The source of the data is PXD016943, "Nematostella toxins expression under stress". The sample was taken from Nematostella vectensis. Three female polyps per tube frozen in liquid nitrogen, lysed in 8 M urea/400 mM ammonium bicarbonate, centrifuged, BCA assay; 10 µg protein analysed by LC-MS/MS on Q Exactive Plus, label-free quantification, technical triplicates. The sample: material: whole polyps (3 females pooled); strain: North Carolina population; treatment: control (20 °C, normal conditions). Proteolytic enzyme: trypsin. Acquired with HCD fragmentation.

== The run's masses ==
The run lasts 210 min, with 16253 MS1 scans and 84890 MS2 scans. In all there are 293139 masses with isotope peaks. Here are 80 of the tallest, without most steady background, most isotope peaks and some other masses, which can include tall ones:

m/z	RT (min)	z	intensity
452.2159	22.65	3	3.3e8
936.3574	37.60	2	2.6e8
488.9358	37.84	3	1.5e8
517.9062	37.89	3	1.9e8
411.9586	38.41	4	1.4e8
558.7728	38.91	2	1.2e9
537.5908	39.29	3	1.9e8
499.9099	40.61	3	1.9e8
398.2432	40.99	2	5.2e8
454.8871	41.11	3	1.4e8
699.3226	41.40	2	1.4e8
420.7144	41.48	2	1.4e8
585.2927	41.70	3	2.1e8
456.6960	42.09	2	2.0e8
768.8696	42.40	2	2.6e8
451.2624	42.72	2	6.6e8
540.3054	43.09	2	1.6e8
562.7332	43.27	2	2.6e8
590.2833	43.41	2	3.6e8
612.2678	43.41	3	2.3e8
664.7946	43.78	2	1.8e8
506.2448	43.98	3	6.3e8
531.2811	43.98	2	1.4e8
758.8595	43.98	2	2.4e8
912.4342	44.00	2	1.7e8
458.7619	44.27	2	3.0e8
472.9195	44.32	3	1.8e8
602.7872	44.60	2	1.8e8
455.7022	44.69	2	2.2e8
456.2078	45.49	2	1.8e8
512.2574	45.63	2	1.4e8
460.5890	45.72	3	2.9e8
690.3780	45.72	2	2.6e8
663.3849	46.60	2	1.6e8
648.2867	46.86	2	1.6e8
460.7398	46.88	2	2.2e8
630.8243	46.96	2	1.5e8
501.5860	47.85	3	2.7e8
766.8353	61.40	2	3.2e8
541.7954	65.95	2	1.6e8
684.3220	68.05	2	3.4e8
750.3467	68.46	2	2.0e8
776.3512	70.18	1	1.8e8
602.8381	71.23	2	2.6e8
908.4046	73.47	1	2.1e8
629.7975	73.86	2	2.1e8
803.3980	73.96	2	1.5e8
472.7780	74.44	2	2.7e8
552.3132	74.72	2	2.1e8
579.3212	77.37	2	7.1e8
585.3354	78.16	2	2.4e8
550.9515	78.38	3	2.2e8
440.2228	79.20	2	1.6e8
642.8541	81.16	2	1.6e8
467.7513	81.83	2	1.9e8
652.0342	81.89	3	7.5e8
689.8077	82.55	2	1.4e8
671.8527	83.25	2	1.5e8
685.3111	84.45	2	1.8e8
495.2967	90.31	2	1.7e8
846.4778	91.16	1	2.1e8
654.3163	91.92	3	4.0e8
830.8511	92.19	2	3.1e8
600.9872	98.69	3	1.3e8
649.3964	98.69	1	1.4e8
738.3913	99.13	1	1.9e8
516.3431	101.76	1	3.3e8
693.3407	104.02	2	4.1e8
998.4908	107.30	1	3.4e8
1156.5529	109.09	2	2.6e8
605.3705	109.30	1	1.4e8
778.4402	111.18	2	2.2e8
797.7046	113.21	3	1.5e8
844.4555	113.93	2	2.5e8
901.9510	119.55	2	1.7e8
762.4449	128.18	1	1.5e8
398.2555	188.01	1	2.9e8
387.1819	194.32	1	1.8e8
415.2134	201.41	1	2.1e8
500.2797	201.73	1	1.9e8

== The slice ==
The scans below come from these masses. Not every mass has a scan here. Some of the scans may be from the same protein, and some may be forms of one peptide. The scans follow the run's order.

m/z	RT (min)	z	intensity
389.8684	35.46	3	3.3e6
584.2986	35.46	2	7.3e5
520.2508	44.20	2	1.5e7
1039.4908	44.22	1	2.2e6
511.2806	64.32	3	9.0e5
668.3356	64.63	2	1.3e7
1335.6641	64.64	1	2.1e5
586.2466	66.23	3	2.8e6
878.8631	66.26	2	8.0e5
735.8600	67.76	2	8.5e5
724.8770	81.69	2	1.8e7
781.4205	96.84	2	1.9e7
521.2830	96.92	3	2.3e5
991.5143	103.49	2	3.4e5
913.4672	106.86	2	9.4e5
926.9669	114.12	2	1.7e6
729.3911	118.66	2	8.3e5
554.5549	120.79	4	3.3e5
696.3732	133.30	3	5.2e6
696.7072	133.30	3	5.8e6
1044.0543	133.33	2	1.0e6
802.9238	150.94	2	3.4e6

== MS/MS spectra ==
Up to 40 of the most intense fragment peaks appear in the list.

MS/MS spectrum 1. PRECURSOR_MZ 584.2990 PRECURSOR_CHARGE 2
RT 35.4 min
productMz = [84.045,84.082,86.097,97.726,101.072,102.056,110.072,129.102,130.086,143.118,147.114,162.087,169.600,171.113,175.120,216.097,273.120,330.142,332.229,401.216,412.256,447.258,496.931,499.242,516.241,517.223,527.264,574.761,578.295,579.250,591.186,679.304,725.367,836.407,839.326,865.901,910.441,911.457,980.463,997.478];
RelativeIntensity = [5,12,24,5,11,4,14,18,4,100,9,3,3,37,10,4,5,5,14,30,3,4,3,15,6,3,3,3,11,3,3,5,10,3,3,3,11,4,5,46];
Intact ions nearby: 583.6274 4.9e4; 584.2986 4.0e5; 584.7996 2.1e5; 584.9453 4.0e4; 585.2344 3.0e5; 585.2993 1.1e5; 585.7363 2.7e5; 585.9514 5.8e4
Peak annotations: a2 at 143.118 | y9 at 997.478 | b2 at 171.113 | y1-H2O at 129.102 | y9++ at 499.242 | y3 at 332.229 | Imm-K-NH3 at 84.082 | y5 at 578.295 | y8 at 910.441 | Imm-Q at 101.072 | y6 at 725.367 | y1 at 147.114 | int SGQ at 273.120 | Imm-Q-NH3 at 84.045 | y1-NH3 at 130.086 | y4 at 447.258
Peptide call: AVSGQFMDGKK - 0.99
From: Myosin motor domain-containing protein (NEMVEDRAFT_v1g60683, A7RUF8)

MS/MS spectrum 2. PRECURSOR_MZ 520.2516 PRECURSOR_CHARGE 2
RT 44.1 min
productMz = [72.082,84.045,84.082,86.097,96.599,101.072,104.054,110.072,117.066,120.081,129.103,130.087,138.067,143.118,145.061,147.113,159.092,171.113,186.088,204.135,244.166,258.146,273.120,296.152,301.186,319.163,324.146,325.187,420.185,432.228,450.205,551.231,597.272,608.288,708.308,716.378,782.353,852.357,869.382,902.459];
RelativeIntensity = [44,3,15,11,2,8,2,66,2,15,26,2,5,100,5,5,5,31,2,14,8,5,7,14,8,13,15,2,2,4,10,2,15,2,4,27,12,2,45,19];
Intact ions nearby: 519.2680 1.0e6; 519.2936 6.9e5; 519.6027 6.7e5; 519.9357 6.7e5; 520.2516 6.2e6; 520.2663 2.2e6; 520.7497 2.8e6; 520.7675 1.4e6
Relative to scan 1, the neutral mass is about 128.09 Da lighter. The peaks in common include that scan's b2 and y1. Moved by the same mass: scan 1's y3 to 204.135 (y2 here), y4 to 319.163 (y3 here), y5 to 450.205 (y4 here), y6 to 597.272 (y5 here), y8 to 782.353 (y7 here).
Peak annotations: a2 at 143.118 | y8 at 869.382 | Imm-V at 72.082 | b2 at 171.113 | y1-H2O at 129.103 | Imm-F at 120.081 | y5 at 597.272 | Imm-K-NH3 at 84.082 | y2 at 204.135 | y3 at 319.163 | y7 at 782.353 | y4 at 450.205 | Imm-Q at 101.072 | int SGQ at 273.120 | y1 at 147.113 | int SG at 145.061 | b3 at 258.146 | y6-NH3 at 708.308 | Imm-Q-NH3 at 84.045 | y1-NH3 at 130.087 | int SG-CO at 117.066 | y8-NH3 at 852.357 | int GQ at 186.088 | Imm-M at 104.054
Peptide call: AVSGQFMDGK - 0.99
From: Myosin motor domain-containing protein (NEMVEDRAFT_v1g60683, A7RUF8)

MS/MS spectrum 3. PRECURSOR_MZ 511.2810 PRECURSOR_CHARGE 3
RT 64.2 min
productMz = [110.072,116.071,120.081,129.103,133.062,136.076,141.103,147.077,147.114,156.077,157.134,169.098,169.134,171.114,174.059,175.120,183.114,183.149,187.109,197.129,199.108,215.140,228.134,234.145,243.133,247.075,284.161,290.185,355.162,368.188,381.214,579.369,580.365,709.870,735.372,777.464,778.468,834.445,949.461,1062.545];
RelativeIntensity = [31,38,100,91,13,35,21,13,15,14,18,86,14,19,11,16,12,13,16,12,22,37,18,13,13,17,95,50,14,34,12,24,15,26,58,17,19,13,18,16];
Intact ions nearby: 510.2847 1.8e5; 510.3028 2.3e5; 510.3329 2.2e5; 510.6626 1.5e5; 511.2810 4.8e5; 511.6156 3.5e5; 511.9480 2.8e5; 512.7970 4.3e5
Peak annotations: Imm-F at 120.081 | y1-H2O at 129.103 | y6 at 735.372 | y6++ at 368.188 | y13++ at 709.870 | b2 at 228.134 | y8 at 949.461 | y9 at 1062.545 | y1 at 147.114 | int PEQ at 355.162 | y7 at 834.445 | y2 at 234.145 | y3 at 381.214
Peptide call: INGGKLDVPEQFSK - 0.99
From: GST C-terminal domain-containing protein (NEMVEDRAFT_v1g216187, A7SR89)

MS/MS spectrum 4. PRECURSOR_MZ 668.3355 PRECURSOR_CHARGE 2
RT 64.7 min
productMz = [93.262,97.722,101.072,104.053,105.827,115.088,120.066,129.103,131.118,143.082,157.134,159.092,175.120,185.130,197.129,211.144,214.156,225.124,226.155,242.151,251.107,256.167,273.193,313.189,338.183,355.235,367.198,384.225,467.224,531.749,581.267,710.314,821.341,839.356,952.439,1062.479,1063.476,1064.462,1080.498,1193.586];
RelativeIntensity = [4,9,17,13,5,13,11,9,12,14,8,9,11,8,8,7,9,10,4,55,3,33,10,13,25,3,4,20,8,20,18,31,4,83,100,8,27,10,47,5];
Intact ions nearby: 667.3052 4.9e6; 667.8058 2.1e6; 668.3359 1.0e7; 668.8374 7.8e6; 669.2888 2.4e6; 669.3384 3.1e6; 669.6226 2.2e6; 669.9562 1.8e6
Peak annotations: y7 at 952.439 | y6 at 839.356 | int IQ at 242.151 | y8 at 1080.498 | b3 at 256.167 | y5 at 710.314 | y8-NH3 at 1063.476 | y2 at 338.183 | y8-H2O++ at 531.749 | b4 at 384.225 | y4 at 581.267 | Imm-Q at 101.072 | b2 at 143.082 | int AIQ at 313.189 | a2 at 115.088 | y1 at 175.120 | int IQ-CO at 214.156 | int AI at 185.130 | y8-H2O at 1062.479 | int AI-CO at 157.134 | y3 at 467.224 | y9 at 1193.586 | y6-H2O at 821.341 | b4-NH3 at 367.198 | int IQL at 355.235
Peptide call: AAIQLEENEYR - 0.99
From: Myosin motor domain-containing protein (NEMVEDRAFT_v1g60683, A7RUF8)

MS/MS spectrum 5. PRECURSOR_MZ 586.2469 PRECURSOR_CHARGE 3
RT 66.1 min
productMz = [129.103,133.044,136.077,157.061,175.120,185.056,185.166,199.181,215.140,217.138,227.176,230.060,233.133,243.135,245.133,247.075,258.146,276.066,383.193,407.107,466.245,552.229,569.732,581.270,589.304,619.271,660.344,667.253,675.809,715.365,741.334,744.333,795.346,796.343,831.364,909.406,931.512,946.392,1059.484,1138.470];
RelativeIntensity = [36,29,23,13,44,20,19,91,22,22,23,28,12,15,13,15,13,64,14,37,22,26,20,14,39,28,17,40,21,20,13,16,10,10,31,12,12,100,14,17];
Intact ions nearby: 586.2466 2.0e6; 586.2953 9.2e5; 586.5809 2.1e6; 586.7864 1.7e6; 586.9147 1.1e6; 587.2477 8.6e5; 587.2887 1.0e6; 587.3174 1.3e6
Peak annotations: b2 at 276.066 | y1 at 175.120 | y5 at 667.253 | b3 at 407.107 | a1 at 133.044 | y10++ at 619.271 | y4 at 552.229 | y11++ at 675.809 | y9++ at 569.732 | y9 at 1138.470 | y12++ at 741.334 | y7 at 909.406 | y6 isotope at 796.343 | y6 at 795.346
Peptide call: C(cam)DMLVDNNKDMMDR - 0.99
From: GST C-terminal domain-containing protein (NEMVEDRAFT_v1g216187, A7SR89)

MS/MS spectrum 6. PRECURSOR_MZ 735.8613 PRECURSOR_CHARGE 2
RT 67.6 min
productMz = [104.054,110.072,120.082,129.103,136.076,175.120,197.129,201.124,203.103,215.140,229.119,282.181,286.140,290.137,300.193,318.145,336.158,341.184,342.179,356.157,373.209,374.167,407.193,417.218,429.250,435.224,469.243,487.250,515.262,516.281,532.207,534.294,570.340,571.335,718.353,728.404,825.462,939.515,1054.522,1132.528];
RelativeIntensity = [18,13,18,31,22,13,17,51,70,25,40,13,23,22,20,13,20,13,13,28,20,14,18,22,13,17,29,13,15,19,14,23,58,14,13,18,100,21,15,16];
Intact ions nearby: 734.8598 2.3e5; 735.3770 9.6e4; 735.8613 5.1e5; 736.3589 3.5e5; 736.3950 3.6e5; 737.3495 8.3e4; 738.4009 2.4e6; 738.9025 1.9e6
Peak annotations: y9 at 825.462 | y6 at 570.340 | b3 at 286.140 | y10 at 939.515 | Imm-M at 104.054 | y8 at 728.404 | y11 at 1054.522 | b5 at 532.207 | y1 at 175.120
Peptide call: IGDMDNPGTPAGGLR - 0.98
From: EGF-like domain-containing protein (NEMVEDRAFT_v1g216905, A7SSS9)

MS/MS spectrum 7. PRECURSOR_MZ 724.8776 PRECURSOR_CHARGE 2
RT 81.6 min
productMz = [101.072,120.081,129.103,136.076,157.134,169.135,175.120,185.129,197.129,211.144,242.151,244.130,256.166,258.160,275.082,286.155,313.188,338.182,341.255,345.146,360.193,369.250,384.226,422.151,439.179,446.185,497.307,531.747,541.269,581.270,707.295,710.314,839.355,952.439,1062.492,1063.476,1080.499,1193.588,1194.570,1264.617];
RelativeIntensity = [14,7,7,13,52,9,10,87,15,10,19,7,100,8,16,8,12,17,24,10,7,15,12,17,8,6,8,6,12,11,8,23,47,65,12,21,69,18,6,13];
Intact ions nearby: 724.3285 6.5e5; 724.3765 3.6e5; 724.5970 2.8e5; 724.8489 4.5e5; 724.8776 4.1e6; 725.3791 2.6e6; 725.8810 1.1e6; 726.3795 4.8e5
Relative to scan 4, this peptide measures about 113.08 Da heavier. The peaks in common include scan 4's y1, y2, y4, y5, y6, y7, y8 and y9. Shifted by that mass: scan 4's b2 to 256.166 (b3 here), b3 to 369.250 (b4 here), b4 to 497.307 (b5 here).
Peak annotations: b3 at 256.166 | b2 at 185.129 | y8 at 1080.499 | y7 at 952.439 | a2 at 157.134 | y6 at 839.355 | a4 at 341.255 | y5 at 710.314 | y8-NH3 at 1063.476 | int IQ at 242.151 | y9 at 1193.588 | y2 at 338.182 | b4 at 369.250 | Imm-Q at 101.072 | y10 at 1264.617 | Imm-Y at 136.076 | y8-H2O at 1062.492 | int AIQ at 313.188 | int AAIQ at 384.226 | y4 at 581.270 | y1 at 175.120 | b5 at 497.307 | y8-H2O++ at 531.747
Peptide call: LAAIQLEENEYR - 0.99
From: Myosin motor domain-containing protein (NEMVEDRAFT_v1g60683, A7RUF8)

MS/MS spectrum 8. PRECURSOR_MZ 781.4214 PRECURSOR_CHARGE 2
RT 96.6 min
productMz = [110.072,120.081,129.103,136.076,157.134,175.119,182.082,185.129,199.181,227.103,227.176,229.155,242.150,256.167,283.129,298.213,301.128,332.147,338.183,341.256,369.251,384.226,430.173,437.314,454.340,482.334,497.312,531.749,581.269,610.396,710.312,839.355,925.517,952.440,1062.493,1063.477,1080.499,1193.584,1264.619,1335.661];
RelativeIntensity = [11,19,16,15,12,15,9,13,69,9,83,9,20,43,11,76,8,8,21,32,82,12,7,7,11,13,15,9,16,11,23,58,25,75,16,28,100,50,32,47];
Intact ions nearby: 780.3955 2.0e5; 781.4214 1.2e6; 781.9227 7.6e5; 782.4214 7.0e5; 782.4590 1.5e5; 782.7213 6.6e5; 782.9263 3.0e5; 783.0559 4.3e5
Compared with scan 7, this peptide measures about 113.09 Da heavier. The peaks in common include that scan's y2, y4, y5, y6, y7, y8, y9 and y10. Shifted by that mass: scan 7's b2 to 298.213 (b3 here), b3 to 369.251 (b4 here), b4 to 482.334 (b5 here), b5 to 610.396 (b6 here).
Peak annotations: y8 at 1080.499 | b2 at 227.176 | b4 at 369.251 | b3 at 298.213 | y7 at 952.440 | a2 at 199.181 | y6 at 839.355 | y9 at 1193.584 | y11 at 1335.661 | int LAA at 256.167 | y10 at 1264.619 | a4 at 341.256 | y8-NH3 at 1063.477 | y5 at 710.312 | y2 at 338.183 | int IQ at 242.150 | y8-H2O at 1062.493 | y4 at 581.269 | Imm-Y at 136.076 | y1 at 175.119 | int LA at 185.129 | b5 at 482.334 | int AAIQ at 384.226 | int LA-CO at 157.134 | a5 at 454.340 | b6 at 610.396 | y8-H2O++ at 531.749
Peptide call: LLAAIQLEENEYR - 0.99
From: Myosin motor domain-containing protein (NEMVEDRAFT_v1g60683, A7RUF8)

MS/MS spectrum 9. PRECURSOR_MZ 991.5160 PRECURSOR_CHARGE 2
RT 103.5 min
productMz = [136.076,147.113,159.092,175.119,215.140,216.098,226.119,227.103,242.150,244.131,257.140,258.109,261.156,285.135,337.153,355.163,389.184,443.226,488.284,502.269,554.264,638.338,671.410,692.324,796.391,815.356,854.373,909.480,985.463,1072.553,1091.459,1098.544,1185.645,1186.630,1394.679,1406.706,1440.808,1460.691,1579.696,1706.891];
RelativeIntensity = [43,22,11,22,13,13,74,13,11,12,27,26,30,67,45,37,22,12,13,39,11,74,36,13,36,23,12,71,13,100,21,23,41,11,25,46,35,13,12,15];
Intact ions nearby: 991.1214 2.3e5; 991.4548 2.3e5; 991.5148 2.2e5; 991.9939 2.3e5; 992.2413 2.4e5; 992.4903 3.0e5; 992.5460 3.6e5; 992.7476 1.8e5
Peak annotations: y9 at 1072.553 | b7 at 909.480 | Imm-Y at 136.076 | y10 at 1185.645 | b6 at 796.391 | y2 at 261.156 | y1 at 147.113 | y4 at 488.284 | y2-NH3 at 244.131 | b4 at 554.264
Peptide call: KFYDEILPVQMENINK isolated at M+1 - 0.90
From: GST C-terminal domain-containing protein (NEMVEDRAFT_v1g216187, A7SR89)

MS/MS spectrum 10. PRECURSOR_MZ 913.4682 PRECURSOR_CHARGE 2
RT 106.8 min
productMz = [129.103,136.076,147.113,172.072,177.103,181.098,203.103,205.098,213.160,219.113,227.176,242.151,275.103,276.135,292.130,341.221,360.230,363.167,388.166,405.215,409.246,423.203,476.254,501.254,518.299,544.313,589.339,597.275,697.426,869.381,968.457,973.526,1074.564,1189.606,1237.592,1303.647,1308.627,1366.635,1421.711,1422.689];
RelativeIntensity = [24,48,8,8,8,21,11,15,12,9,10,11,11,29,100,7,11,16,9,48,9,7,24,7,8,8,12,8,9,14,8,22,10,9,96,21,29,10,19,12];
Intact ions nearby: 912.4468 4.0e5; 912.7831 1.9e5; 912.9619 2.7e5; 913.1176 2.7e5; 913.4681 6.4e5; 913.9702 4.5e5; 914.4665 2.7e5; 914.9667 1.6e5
Relative to scan 2, this peptide measures about 786.43 Da heavier. Recurring here: that scan's y1, y5 and y8.
Peak annotations: b2 at 292.130 | y12 at 1237.592 | Imm-Y at 136.076 | b3 at 405.215 | y13 at 1308.627 | int QF at 276.135 | y1-H2O at 129.103 | y14 at 1421.711 | y8 at 869.381 | b5 at 589.339 | b2-NH3 at 275.103 | int QI at 242.151 | int IL at 227.176 | b4 at 518.299 | y5 at 597.275 | y1 at 147.113 | y9 at 968.457
Peptide call: YQILAPTAVSGQFMDGK - 0.99
From: Myosin motor domain-containing protein (NEMVEDRAFT_v1g60683, A7RUF8)

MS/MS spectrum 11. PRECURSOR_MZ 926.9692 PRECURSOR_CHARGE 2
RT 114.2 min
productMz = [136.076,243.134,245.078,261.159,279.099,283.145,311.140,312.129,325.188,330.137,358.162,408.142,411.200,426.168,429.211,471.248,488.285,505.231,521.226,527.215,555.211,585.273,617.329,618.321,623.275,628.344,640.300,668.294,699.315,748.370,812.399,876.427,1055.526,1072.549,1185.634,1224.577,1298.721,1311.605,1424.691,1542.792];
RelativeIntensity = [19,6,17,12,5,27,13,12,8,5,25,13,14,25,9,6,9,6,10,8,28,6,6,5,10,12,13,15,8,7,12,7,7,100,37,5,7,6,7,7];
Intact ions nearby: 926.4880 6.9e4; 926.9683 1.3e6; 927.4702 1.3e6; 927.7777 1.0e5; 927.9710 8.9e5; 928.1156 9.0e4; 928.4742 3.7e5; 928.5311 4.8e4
Peak annotations: y9 at 1072.549 | y10 at 1185.634 | b4 at 555.211 | a2 at 283.145 | int DEI at 358.162 | b3 at 426.168 | Imm-Y at 136.076 | int DE at 245.078 | b5 at 668.294 | a5 at 640.300 | int YDE at 408.142 | b2 at 311.140 | y2 at 261.159 | int YDEI at 521.226 | y4 at 488.285 | int PVQMEN at 699.315 | a4 at 527.215 | int PVQ at 325.188 | y6 at 748.370 | y11 at 1298.721 | y9-NH3 at 1055.526 | y7 at 876.427 | y13 at 1542.792 | int DEIL at 471.248 | int EI at 243.134 | y5 at 617.329 | int PVQME at 585.273 | int YD at 279.099
Peptide call: FYDEILPVQMENINK - 0.99
From: GST C-terminal domain-containing protein (NEMVEDRAFT_v1g216187, A7SR89)

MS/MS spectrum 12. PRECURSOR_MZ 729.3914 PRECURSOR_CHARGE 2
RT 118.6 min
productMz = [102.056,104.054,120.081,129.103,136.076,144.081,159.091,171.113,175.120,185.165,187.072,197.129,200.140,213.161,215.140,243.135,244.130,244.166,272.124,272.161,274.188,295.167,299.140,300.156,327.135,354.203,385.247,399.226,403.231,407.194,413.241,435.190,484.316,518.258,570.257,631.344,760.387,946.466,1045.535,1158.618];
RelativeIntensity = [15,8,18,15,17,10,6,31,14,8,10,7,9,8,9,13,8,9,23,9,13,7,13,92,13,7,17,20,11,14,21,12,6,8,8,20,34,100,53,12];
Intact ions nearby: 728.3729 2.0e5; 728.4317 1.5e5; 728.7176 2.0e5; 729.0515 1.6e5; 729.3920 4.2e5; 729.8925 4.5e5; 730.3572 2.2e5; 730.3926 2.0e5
Peak annotations: y7 at 946.466 | b3 at 300.156 | y8 at 1045.535 | y6 at 760.387 | b2 at 171.113 | b4 at 413.241 | int GEIV at 399.226 | y5 at 631.344 | a4 at 385.247 | Imm-E at 102.056 | y1 at 175.120 | y2 at 274.188 | int EI at 243.135 | y9 at 1158.618 | y3 at 403.231 | int GE at 187.072 | int EI-CO at 215.140 | a3 at 272.161 | y4 at 518.258 | int IV at 213.161 | int IV-CO at 185.165 | Imm-W at 159.091
Peptide call: LGEIVWELDEVR - 0.99
From: GST C-terminal domain-containing protein (NEMVEDRAFT_v1g216187, A7SR89)

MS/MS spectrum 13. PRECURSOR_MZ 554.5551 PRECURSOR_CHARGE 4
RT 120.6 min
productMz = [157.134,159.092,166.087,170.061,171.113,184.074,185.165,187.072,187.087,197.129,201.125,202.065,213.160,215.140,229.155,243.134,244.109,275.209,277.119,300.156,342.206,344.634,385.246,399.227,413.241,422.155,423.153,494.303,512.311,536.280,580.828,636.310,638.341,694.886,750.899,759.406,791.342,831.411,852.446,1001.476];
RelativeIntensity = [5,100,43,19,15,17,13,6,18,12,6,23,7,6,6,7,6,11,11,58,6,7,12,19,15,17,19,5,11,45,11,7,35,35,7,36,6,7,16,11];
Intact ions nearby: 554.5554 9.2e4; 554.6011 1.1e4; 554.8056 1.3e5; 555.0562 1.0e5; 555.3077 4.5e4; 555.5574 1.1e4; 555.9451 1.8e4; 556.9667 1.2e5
Relative to scan 12, this peptide measures about 757.42 Da heavier. The peaks in common include that scan's b2, b3 and b4.
Peak annotations: Imm-W at 159.092 | b3 at 300.156 | y12++ at 759.406 | y10++ at 638.341 | y11++ at 694.886 | int GEIV at 399.227 | y13++ at 852.446 | b2 at 171.113 | b4 at 413.241 | int IV-CO at 185.165 | a4 at 385.246 | b5 at 512.311 | y9++ at 580.828 | y2 at 275.209 | int IV at 213.160 | y12-NH3++ at 750.899 | int EI at 243.134 | int EI-CO at 215.140 | int GE at 187.072 | int EIV at 342.206 | b5-H2O at 494.303
Peptide call: LGEIVWELDEVRQEMLKK - 0.99
From: GST C-terminal domain-containing protein (NEMVEDRAFT_v1g216187, A7SR89)

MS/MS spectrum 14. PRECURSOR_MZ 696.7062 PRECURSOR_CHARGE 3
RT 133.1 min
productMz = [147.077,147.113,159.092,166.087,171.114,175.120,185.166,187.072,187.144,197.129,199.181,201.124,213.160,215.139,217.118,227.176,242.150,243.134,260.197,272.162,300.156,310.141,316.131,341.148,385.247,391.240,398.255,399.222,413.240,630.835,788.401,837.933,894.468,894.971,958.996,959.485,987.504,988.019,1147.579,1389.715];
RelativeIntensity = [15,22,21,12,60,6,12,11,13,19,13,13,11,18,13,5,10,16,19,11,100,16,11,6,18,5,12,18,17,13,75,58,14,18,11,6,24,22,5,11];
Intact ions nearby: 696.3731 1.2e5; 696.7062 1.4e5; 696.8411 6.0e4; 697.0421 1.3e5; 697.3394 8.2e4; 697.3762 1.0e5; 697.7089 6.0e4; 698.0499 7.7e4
Peak annotations: b3 at 300.156 | y12++ at 788.401 | b2 at 171.114 | y13++ at 837.933 | y16++ at 987.504 | y1 at 147.113 | Imm-W at 159.092 | y2 at 260.197 | y14++ isotope at 894.971 | int EI-CO at 215.139 | int GEIV at 399.222 | a4 at 385.247 | b4 at 413.240 | int EI at 243.134 | y14++ at 894.468 | y10++ at 630.835 | int IV-CO at 185.166 | int GE at 187.072 | a3 at 272.162 | int WE at 316.131 | y11 at 1389.715 | int IV at 213.160 | y15++ at 958.996 | y9 at 1147.579 | y3 at 391.240
Peptide call: LGEIVWELDEVRQEMLK isolated at M+1 - 0.99
From: GST C-terminal domain-containing protein (NEMVEDRAFT_v1g216187, A7SR89)

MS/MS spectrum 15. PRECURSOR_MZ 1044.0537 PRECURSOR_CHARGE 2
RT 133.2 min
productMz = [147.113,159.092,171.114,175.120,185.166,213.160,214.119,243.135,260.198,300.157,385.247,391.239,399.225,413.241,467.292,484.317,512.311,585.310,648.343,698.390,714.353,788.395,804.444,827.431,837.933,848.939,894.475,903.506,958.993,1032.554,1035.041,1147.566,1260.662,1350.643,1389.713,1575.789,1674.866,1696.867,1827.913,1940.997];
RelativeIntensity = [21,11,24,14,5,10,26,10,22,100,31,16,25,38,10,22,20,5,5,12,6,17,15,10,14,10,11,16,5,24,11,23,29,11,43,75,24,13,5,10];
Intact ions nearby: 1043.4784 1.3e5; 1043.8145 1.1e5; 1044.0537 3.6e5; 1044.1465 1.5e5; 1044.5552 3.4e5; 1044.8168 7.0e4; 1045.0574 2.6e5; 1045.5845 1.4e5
Compared with scan 13, this peptide measures about 128.10 Da lighter. Recurring here: scan 13's b2, b3, b4 and b5. Shifted by that mass, divided by the ion's charge: that scan's y2 to 147.113 (y1 here), y13++ to 788.395 (y12++ here).
Peak annotations: b3 at 300.157 | y12 at 1575.789 | y11 at 1389.713 | b4 at 413.241 | a4 at 385.247 | y10 at 1260.662 | int GEIV at 399.225 | y8 at 1032.554 | y13 at 1674.866 | b2 at 171.114 | y9 at 1147.566 | y2 at 260.198 | a5 at 484.317 | y1 at 147.113 | b5 at 512.311 | y12++ at 788.395 | y3 at 391.239 | y7 at 903.506 | y6 at 804.444 | y13++ at 837.933 | b14 at 1696.867 | b6 at 698.390 | y14++ at 894.475 | prec-H2O++ at 1035.041 | Imm-W at 159.092 | b14++ at 848.939 | int IV at 213.160 | b16 at 1940.997 | int EI at 243.135 | b7 at 827.431 | int IV-CO at 185.166 | y5 at 648.343 | y15++ at 958.993 | b15 at 1827.913
Peptide call: LGEIVWELDEVRQEMLK - 0.99
From: GST C-terminal domain-containing protein (NEMVEDRAFT_v1g216187, A7SR89)

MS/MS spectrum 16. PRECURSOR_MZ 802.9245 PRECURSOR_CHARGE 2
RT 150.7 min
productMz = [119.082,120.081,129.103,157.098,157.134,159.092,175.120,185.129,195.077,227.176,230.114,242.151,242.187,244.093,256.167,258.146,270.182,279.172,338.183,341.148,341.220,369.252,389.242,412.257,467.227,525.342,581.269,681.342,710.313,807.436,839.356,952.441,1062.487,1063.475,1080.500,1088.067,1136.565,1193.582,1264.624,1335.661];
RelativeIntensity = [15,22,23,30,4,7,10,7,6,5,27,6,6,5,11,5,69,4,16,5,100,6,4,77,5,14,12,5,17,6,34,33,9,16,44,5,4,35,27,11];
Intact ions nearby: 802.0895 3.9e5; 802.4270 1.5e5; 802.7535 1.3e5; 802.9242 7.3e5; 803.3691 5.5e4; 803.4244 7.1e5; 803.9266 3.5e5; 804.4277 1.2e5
Against scan 8, the neutral mass is about 43.01 Da heavier. The peaks in common include that scan's y4, y5, y6, y7, y8, y9, y10 and y11. Shifted by that mass: that scan's b2 to 270.182, b3 to 341.220, b4 to 412.257, b5 to 525.342.
Peak annotations: b3 at 341.220 | b4 at 412.257 | b2 at 270.182 | y8 at 1080.500 | y9 at 1193.582 | y6 at 839.356 | y7 at 952.441 | b1 at 157.098 | y10 at 1264.624 | a1 at 129.103 | y5 at 710.313 | y8-NH3 at 1063.475 | y2 at 338.183 | b5 at 525.342 | y4 at 581.269 | y11 at 1335.661 | int LAA at 256.167 | y1 at 175.120 | y8-H2O at 1062.487 | int LA at 185.129 | int IQ at 242.151 | int LAAI at 369.252 | a2 at 242.187 | int EN at 244.093 | y3 at 467.227 | int LA-CO at 157.134
Peptide call: (carb)-LLAAIQLEENEYR - 0.90
From: Myosin motor domain-containing protein (NEMVEDRAFT_v1g60683, A7RUF8)

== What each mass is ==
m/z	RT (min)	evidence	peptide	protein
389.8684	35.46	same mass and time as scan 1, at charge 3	AVSGQFMDGKK	Myosin motor domain-containing protein (A7RUF8)
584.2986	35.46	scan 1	AVSGQFMDGKK	Myosin motor domain-containing protein (A7RUF8)
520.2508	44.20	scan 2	AVSGQFMDGK	Myosin motor domain-containing protein (A7RUF8)
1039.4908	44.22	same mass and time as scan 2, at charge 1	AVSGQFMDGK	Myosin motor domain-containing protein (A7RUF8)
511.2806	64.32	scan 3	INGGKLDVPEQFSK	GST C-terminal domain-containing protein (A7SR89)
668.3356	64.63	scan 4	AAIQLEENEYR	Myosin motor domain-containing protein (A7RUF8)
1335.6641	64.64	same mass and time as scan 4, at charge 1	AAIQLEENEYR	Myosin motor domain-containing protein (A7RUF8)
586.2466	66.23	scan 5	C(cam)DMLVDNNKDMMDR	GST C-terminal domain-containing protein (A7SR89)
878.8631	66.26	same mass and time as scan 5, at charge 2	C(cam)DMLVDNNKDMMDR	GST C-terminal domain-containing protein (A7SR89)
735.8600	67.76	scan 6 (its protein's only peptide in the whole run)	IGDMDNPGTPAGGLR	EGF-like domain-containing protein (A7SSS9) (rests on one peptide)
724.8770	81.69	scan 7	LAAIQLEENEYR	Myosin motor domain-containing protein (A7RUF8)
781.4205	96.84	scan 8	LLAAIQLEENEYR	Myosin motor domain-containing protein (A7RUF8)
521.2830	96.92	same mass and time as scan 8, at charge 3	LLAAIQLEENEYR	Myosin motor domain-containing protein (A7RUF8)
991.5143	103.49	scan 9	KFYDEILPVQMENINK isolated at M+1	GST C-terminal domain-containing protein (A7SR89)
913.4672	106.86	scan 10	YQILAPTAVSGQFMDGK	Myosin motor domain-containing protein (A7RUF8)
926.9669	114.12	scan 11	FYDEILPVQMENINK	GST C-terminal domain-containing protein (A7SR89)
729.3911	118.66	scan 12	LGEIVWELDEVR	GST C-terminal domain-containing protein (A7SR89)
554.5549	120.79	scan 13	LGEIVWELDEVRQEMLKK	GST C-terminal domain-containing protein (A7SR89)
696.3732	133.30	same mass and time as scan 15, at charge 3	LGEIVWELDEVRQEMLK	GST C-terminal domain-containing protein (A7SR89)
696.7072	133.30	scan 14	LGEIVWELDEVRQEMLK isolated at M+1	GST C-terminal domain-containing protein (A7SR89)
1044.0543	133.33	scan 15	LGEIVWELDEVRQEMLK	GST C-terminal domain-containing protein (A7SR89)
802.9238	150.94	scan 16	(carb)-LLAAIQLEENEYR	Myosin motor domain-containing protein (A7RUF8)

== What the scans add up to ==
- Scans 1, 2, 4, 7, 8, 10 and 16: 6 peptides of Myosin motor domain-containing protein (NEMVEDRAFT_v1g60683, A7RUF8). These scans cover residues 5-22 and 27-39 of its 513 residues.
- Scans 3, 5, 9, 11, 12, 13, 14 and 15: 7 peptides of GST C-terminal domain-containing protein (NEMVEDRAFT_v1g216187, A7SR89). These scans cover residues 15-62 and 94-107 of its 140 residues.